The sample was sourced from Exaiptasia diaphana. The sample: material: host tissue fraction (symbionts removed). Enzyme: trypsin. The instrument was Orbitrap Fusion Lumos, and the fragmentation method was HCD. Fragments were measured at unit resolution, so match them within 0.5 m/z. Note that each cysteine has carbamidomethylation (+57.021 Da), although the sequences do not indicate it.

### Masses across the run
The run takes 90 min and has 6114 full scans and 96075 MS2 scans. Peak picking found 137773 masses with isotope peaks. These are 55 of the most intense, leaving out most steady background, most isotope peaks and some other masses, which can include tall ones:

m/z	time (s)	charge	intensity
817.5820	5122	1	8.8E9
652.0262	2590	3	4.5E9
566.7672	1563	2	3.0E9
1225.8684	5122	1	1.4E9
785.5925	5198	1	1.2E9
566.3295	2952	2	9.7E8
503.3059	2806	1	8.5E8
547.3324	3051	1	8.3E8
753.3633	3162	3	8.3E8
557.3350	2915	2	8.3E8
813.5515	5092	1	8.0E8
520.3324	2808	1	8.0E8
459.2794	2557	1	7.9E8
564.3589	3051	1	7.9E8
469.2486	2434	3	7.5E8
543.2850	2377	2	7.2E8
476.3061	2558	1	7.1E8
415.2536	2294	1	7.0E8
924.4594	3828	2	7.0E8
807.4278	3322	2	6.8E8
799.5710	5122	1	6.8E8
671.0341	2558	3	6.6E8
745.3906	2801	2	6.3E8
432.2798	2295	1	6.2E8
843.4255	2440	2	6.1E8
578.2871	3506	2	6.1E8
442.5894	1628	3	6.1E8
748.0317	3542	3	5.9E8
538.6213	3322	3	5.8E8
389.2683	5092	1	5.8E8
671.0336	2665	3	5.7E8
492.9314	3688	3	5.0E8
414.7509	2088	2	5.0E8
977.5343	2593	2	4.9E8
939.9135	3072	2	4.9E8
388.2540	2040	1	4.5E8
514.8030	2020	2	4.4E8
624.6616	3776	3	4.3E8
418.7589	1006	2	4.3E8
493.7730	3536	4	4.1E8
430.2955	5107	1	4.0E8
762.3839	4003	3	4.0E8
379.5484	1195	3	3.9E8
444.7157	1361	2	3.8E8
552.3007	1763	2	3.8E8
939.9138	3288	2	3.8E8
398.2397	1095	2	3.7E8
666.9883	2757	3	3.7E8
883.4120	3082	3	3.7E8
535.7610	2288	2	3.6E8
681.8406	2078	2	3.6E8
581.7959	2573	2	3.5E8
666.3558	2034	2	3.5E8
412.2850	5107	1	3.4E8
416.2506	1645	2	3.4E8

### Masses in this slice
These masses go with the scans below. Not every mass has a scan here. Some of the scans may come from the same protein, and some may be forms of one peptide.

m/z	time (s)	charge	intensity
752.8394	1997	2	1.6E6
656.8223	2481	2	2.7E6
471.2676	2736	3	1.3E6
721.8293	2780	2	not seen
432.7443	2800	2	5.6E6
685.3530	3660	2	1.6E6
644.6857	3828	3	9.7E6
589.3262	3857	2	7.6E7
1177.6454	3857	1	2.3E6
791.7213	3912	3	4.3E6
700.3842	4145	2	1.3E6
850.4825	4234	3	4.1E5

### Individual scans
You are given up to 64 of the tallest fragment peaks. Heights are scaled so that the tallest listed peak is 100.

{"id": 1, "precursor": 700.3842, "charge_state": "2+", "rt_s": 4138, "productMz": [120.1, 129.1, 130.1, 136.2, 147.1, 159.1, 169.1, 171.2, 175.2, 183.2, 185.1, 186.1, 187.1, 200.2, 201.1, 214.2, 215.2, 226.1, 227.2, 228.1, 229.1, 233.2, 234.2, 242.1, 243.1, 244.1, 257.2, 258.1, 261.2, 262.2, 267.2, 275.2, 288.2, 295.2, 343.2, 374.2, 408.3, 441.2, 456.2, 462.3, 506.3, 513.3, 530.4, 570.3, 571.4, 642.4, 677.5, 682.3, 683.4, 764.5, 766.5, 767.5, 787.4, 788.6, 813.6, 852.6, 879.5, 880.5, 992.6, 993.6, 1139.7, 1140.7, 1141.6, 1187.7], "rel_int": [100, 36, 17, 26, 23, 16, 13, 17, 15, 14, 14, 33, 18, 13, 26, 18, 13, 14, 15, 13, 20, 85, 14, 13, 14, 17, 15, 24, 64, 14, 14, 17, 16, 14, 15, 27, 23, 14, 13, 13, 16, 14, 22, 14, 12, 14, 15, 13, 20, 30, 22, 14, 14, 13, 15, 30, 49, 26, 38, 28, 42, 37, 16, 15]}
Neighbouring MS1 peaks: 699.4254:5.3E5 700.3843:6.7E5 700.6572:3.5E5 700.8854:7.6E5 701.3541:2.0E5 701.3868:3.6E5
Interpretation: IFFLDSFGVVQK (99%)
From: Thioredoxin domain-containing protein 12 (A0A913WPW5)
Ions assigned: 120.1 imm F | 129.1 y1-H2O | 147.1 y1 | 233.2 a2 | 243.1 b2-H2O | 257.2 y2-H2O | 258.1 y2-NH3 | 261.2 b2 | 275.2 y2 | 374.2 y3 | 408.3 b3 | 513.3 y5-NH3 | 530.4 y5 | 570.3 y10(2+) | 677.5 y6 | 764.5 y7 | 879.5 y8 | 880.5 y8 13C | 992.6 y9 | 993.6 y9 13C | 1139.7 y10 | 1140.7 y10 13C

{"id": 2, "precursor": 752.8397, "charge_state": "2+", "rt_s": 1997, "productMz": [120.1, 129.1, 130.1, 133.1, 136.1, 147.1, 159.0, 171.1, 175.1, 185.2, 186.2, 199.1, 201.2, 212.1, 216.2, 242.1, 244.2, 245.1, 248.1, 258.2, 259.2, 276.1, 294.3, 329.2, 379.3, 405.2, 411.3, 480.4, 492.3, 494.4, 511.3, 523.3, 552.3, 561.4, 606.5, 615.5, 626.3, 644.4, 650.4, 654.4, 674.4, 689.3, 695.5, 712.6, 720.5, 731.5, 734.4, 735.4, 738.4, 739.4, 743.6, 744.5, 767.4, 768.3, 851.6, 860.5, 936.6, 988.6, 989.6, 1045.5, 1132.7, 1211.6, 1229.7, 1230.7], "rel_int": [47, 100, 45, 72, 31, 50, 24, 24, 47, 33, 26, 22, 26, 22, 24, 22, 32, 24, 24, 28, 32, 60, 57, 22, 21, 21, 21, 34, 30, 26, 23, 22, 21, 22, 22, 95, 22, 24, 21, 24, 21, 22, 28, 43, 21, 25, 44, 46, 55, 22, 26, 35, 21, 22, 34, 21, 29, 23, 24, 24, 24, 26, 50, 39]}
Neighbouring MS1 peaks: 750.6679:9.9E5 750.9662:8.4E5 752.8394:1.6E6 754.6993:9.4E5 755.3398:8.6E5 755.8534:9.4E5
Interpretation: DCPSGHLSVEEFK (99%)
From: EF-hand domain-containing protein (A0A913YF21)
Ions assigned: 120.1 imm F | 129.1 y1-H2O | 147.1 y1 | 248.1 a2 | 258.2 b2-H2O | 276.1 b2 | 294.3 y2 | 405.2 y3-H2O | 523.3 y9(2+) | 552.3 y4 | 606.5 b11(2+) or y11-H2O(2+) | 615.5 y11(2+) | 626.3 a6 | 654.4 b6 | 695.5 y12(2+) | 738.4 y6 | 739.4 y6 13C | 767.4 b7 | 851.6 y7 | 988.6 y8 | 1045.5 y9 | 1132.7 y10 | 1211.6 b11 | 1229.7 y11 | 1230.7 y11 13C

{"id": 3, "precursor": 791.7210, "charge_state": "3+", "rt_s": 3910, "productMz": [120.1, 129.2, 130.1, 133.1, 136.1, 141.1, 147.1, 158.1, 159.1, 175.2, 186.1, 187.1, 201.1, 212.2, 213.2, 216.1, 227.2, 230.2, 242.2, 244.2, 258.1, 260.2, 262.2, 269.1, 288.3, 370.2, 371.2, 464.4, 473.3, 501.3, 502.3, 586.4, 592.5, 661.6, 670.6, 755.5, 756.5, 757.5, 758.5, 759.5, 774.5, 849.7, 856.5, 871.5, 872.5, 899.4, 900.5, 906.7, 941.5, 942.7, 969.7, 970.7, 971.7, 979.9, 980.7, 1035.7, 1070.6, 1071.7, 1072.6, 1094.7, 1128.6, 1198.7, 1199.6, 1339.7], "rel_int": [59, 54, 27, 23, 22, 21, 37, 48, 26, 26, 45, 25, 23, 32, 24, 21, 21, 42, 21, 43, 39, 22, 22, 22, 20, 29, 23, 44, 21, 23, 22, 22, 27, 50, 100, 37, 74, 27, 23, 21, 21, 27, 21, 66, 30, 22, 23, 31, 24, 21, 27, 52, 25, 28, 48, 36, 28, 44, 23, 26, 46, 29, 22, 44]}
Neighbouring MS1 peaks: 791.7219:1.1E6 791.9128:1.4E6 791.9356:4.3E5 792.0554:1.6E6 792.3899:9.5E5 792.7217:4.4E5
Interpretation: NATQFNEQELQEWYKGFLK (99%)
From: EF-hand domain-containing protein (A0A913YF21)
Ions assigned: 120.1 imm F | 129.2 y1-H2O | 136.1 imm Y | 147.1 y1 | 158.1 a2 | 159.1 imm W | 186.1 b2 | 242.2 y2-H2O | 260.2 y2 | 269.1 b3-H2O | 464.4 y4 | 592.5 y5 | 755.5 y6 | 849.7 y13(2+) | 906.7 y14(2+) | 941.5 y7 | 979.9 y15(2+) | 1070.6 y8 | 1094.7 y17(2+) | 1198.7 y9 | 1199.6 y9 13C

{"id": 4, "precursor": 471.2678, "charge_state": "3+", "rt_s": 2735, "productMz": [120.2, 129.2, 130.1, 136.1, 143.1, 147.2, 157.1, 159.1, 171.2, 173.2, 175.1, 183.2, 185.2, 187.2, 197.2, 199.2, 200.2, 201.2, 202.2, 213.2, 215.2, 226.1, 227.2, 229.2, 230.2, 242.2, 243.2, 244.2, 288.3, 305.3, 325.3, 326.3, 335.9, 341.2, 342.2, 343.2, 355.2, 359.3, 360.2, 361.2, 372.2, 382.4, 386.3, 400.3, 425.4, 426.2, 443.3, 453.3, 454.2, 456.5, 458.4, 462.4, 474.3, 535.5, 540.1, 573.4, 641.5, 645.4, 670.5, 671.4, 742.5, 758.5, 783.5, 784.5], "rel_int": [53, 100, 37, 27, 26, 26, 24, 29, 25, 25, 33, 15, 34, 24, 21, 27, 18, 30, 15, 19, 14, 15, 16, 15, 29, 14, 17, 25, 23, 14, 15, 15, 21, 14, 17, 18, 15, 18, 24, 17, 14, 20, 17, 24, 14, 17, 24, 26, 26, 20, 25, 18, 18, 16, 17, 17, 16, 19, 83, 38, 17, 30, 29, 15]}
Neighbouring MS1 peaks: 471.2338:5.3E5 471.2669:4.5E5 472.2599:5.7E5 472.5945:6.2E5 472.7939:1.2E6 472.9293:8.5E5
Interpretation: NDLSAKLPDVLAR (99%)
From: Sulfatase N-terminal domain-containing protein (A0A913XLN5)
Ions assigned: 157.1 y1-H2O | 175.1 y1 | 229.2 y2-NH3 | 230.2 b2 | 335.9 y6(2+) | 343.2 b3 | 359.3 y3 | 456.5 y8(2+) | 458.4 y4 | 535.5 y10(2+) | 573.4 y5 | 670.5 y6 | 671.4 y6 13C | 742.5 b7 | 783.5 y7 | 784.5 y7 13C

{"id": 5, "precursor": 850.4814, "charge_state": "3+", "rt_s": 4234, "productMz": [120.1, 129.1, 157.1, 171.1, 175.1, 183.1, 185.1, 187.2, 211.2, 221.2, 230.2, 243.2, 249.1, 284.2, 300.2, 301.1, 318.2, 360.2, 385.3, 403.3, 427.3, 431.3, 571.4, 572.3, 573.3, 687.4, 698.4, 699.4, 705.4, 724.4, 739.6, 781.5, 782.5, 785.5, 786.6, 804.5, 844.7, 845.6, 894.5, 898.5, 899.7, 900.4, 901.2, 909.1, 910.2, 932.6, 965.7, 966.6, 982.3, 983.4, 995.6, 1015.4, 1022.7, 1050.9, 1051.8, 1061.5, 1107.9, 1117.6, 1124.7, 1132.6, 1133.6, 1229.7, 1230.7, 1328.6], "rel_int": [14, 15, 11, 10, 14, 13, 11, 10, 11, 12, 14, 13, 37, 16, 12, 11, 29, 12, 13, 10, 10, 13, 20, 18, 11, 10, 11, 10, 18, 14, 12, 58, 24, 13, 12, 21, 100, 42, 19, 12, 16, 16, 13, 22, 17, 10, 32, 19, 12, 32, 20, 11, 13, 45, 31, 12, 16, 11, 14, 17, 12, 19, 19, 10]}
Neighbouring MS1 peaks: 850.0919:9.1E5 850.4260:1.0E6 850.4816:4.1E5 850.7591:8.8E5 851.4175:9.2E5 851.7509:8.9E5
Interpretation: GILKPLLSVVDGQPSFLSPSEPLR (90%)
From: Phosphodiesterase (A0A913XJ90)
Ions assigned: 120.1 imm F | 157.1 y1-H2O | 171.1 b2 | 175.1 y1 | 284.2 b3 | 385.3 y3 | 698.4 y6 | 785.5 y7 | 804.5 b8-H2O | 844.7 precursor-H2O(3+) | 898.5 y8 | 1132.6 y10 | 1229.7 y11 | 1230.7 y11 13C

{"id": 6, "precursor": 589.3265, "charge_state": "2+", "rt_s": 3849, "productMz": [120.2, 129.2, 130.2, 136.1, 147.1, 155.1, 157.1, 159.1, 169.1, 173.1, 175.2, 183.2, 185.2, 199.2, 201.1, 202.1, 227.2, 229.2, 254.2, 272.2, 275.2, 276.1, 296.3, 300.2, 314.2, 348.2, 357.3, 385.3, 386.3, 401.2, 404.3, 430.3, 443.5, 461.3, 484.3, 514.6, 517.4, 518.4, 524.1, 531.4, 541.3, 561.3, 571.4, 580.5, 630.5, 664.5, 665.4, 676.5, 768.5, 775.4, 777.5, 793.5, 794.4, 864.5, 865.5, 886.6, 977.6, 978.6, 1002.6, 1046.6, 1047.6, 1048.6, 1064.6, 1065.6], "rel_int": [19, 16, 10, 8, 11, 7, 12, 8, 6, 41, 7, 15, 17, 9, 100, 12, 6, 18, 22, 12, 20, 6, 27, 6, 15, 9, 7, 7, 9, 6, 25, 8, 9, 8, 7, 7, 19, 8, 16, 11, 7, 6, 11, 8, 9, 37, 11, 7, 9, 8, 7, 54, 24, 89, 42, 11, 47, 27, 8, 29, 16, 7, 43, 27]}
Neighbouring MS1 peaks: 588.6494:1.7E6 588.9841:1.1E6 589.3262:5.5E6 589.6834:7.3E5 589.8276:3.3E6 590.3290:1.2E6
Interpretation: LSLAEFIEGAK (99%)
From: EF-hand domain-containing protein (A0A913YF21)
Ions assigned: 120.2 imm F | 129.2 y1-H2O | 147.1 y1 | 173.1 a2 | 183.2 b2-H2O | 201.1 b2 | 275.2 y3 | 296.3 b3-H2O | 314.2 b3 | 357.3 a4 | 385.3 b4 | 386.3 y4-H2O | 404.3 y4 | 517.4 y5 | 518.4 y5 13C | 580.5 precursor-H2O(2+) | 664.5 y6 | 665.4 y6 13C | 775.4 y7-H2O | 793.5 y7 | 794.4 y7 13C | 864.5 y8 | 865.5 y8 13C | 977.6 y9 | 978.6 y9 13C | 1046.6 y10-H2O | 1064.6 y10 | 1065.6 y10 13C

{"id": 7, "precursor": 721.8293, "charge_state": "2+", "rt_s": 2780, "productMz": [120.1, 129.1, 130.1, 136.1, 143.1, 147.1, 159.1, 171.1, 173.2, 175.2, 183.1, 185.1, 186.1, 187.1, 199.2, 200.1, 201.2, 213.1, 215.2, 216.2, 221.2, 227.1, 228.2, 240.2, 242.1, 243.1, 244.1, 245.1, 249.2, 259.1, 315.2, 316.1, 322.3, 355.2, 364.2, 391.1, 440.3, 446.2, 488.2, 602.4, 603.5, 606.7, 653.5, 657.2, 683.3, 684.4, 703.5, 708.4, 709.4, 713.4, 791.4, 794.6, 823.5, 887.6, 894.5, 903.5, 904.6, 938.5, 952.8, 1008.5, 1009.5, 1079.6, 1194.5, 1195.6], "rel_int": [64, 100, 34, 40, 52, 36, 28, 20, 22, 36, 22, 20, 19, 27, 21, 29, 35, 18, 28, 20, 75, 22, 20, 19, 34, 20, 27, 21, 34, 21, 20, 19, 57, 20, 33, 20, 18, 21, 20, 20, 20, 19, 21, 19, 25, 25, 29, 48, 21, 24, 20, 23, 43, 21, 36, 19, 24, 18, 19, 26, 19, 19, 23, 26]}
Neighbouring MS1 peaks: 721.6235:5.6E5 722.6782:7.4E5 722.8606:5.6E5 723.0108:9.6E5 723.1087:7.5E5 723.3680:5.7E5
Interpretation: TFDANADGTIDFR (99%)
From: EF-hand domain-containing protein (A0A913YF21)
Ions assigned: 120.1 imm F | 175.2 y1 | 221.2 a2 | 249.2 b2 | 322.3 y2 | 364.2 b3 | 602.4 b6-H2O | 708.4 y6 | 709.4 y6 13C | 823.5 y7 | 894.5 y8 | 1008.5 y9 | 1009.5 y9 13C | 1079.6 y10 | 1194.5 y11

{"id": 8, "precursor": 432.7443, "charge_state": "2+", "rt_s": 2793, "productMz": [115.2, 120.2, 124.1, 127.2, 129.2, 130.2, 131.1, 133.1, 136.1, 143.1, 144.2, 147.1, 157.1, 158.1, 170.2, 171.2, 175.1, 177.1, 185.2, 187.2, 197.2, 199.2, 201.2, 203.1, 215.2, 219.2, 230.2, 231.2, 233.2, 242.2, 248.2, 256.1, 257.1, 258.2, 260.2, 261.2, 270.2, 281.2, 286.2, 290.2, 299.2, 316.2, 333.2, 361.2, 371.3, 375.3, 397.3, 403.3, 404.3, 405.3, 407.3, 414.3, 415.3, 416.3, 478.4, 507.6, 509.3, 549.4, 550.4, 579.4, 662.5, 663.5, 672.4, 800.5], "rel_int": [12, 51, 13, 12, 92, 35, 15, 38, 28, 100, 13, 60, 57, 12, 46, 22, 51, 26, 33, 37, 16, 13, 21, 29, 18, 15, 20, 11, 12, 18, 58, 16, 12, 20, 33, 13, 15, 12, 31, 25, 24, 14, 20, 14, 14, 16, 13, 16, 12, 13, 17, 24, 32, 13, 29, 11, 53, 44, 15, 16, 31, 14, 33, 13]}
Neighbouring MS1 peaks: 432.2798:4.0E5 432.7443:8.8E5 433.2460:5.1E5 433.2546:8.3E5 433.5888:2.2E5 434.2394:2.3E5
Interpretation: SDLAAFLK (95%)
From: Trehalase (A0A913WVV9)
Ions assigned: 120.2 imm F | 129.2 y1-H2O | 147.1 y1 | 175.1 a2 | 185.2 b2-H2O | 203.1 b2 | 242.2 y2-H2O | 260.2 y2 | 316.2 b3 | 407.3 y3 | 478.4 y4 | 549.4 y5 | 550.4 y5 13C | 662.5 y6 | 663.5 y6 13C

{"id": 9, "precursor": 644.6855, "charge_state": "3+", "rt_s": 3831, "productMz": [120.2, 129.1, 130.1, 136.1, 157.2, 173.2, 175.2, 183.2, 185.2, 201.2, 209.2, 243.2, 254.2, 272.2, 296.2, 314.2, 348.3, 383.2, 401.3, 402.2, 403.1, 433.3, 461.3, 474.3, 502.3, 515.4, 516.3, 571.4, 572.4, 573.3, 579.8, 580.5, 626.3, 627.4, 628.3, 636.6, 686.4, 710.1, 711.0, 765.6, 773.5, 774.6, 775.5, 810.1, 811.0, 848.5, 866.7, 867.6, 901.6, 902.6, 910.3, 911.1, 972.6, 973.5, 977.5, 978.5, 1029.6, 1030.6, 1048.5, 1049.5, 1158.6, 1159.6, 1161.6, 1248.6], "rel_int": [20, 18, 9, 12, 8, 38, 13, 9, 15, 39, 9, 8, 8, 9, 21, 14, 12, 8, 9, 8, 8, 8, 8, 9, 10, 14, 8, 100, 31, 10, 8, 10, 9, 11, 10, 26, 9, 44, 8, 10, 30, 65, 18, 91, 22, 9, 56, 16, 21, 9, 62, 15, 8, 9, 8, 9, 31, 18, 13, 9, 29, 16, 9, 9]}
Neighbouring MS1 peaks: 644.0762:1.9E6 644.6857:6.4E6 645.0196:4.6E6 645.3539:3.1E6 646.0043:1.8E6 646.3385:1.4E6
Relative to scan 6, this peptide measures about 754.40 Da heavier. Recurring here: scan 6's b2 and b3. Moved by the same mass: that scan's y1 to 901.6 (y8 here), y3 to 1029.6 (y10 here), y4 to 1158.6 (y11 here).
Interpretation: LSLAEFIEGAKSDPSIVR (99%)
From: EF-hand domain-containing protein (A0A913YF21)
Ions assigned: 120.2 imm F | 157.2 y1-H2O | 173.2 a2 | 175.2 y1 | 183.2 b2-H2O | 201.2 b2 | 296.2 b3-H2O | 314.2 b3 | 515.4 y10(2+) | 571.4 y5 | 572.4 y5 13C | 579.8 y11(2+) | 580.5 b11(2+) | 627.4 y12-H2O(2+) | 636.6 y12(2+) | 686.4 y6 | 710.1 y13(2+) | 773.5 y7 | 774.6 y14(2+) | 810.1 y15(2+) | 866.7 y16(2+) | 901.6 y8 | 902.6 y8 13C | 910.3 y17(2+) | 972.6 y9 | 1029.6 y10 | 1030.6 y10 13C | 1158.6 y11

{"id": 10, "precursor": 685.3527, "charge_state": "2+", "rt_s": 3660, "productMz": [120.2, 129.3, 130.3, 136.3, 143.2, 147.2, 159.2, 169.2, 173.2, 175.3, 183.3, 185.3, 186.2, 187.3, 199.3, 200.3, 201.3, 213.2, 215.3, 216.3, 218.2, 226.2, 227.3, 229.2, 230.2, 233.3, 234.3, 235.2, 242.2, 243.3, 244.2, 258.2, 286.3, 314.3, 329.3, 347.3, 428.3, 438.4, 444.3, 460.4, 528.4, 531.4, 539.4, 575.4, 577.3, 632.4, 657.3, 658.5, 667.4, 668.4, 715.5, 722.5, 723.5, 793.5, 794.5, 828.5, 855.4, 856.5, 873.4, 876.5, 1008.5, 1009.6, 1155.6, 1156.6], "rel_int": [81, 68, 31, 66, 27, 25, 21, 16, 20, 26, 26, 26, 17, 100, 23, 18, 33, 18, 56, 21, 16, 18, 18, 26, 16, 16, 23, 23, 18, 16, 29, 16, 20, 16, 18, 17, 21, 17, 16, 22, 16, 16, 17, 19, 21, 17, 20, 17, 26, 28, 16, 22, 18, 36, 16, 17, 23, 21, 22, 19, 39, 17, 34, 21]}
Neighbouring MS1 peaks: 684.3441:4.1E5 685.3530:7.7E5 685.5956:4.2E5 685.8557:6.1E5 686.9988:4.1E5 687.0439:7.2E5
Interpretation: TLFSQAFDLEAK (99%)
From: Phosphodiesterase (A0A913XJ90)
Ions assigned: 120.2 imm F | 129.3 y1-H2O | 147.2 y1 | 187.3 a2 | 215.3 b2 | 218.2 y2 | 347.3 y3 | 460.4 y4 | 575.4 y5 | 577.3 b5 | 722.5 y6 | 793.5 y7 | 794.5 y7 13C | 1008.5 y9 | 1009.6 y9 13C | 1155.6 y10 | 1156.6 y10 13C

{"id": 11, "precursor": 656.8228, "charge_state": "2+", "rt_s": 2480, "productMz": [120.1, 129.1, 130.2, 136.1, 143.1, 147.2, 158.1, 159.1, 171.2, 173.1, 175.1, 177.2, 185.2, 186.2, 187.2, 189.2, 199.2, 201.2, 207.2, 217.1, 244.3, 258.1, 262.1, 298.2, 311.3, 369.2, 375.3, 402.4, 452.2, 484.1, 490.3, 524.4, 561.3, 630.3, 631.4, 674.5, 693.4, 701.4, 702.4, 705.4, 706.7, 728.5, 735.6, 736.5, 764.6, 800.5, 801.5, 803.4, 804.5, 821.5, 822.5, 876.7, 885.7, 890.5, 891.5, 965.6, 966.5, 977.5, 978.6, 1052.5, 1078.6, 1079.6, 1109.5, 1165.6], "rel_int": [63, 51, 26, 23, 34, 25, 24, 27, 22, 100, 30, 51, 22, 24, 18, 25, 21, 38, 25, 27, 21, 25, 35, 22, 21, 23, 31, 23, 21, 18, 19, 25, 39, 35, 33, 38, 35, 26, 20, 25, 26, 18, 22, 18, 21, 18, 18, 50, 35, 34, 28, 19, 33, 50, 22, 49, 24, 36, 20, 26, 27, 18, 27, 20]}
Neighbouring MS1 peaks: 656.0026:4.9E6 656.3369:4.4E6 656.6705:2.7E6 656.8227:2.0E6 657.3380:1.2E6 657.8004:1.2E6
Interpretation: FSTSSEIADLSR (99%)
From: Thioredoxin domain-containing protein 12 (A0A913WPW5)
Ions assigned: 158.1 y1-NH3 | 175.1 y1 | 207.2 a2 | 217.1 b2-H2O | 244.3 y2-H2O | 262.1 y2 | 375.3 y3 | 402.4 y7(2+) | 490.3 y4 | 561.3 y5 | 674.5 y6 | 803.4 y7 | 890.5 y8 | 891.5 y8 13C | 977.5 y9 | 978.6 y9 13C | 1078.6 y10 | 1079.6 y10 13C | 1165.6 y11

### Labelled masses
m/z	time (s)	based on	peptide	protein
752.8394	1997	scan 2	DCPSGHLSVEEFK	EF-hand domain-containing protein (A0A913YF21)
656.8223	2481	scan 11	FSTSSEIADLSR	Thioredoxin domain-containing protein 12 (A0A913WPW5)
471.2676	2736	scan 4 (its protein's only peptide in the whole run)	NDLSAKLPDVLAR	Sulfatase N-terminal domain-containing protein (A0A913XLN5) (rests on one peptide)
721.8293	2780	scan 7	TFDANADGTIDFR	EF-hand domain-containing protein (A0A913YF21)
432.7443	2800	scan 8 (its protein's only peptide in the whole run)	SDLAAFLK	Trehalase (A0A913WVV9) (rests on one peptide)
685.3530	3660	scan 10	TLFSQAFDLEAK	Phosphodiesterase (A0A913XJ90)
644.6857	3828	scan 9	LSLAEFIEGAKSDPSIVR	EF-hand domain-containing protein (A0A913YF21)
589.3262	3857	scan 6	LSLAEFIEGAK	EF-hand domain-containing protein (A0A913YF21)
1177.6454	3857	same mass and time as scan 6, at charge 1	LSLAEFIEGAK	EF-hand domain-containing protein (A0A913YF21)
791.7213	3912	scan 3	NATQFNEQELQEWYKGFLK	EF-hand domain-containing protein (A0A913YF21)
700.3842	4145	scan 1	IFFLDSFGVVQK	Thioredoxin domain-containing protein 12 (A0A913WPW5)
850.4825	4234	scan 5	GILKPLLSVVDGQPSFLSPSEPLR	Phosphodiesterase (A0A913XJ90)

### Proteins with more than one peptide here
- Scans 1 and 11: 2 peptides of Thioredoxin domain-containing protein 12 (A0A913WPW5). These scans cover residues 77-88 and 116-127 of its 169 residues.
- Scans 2, 3, 6, 7 and 9: 5 peptides of EF-hand domain-containing protein (A0A913YF21). These scans cover residues 18-49, 71-83 and 164-181 of its 193 residues.
- Scans 5 and 10: 2 peptides of Phosphodiesterase (A0A913XJ90). These scans cover residues 89-112 and 363-374 of its 843 residues.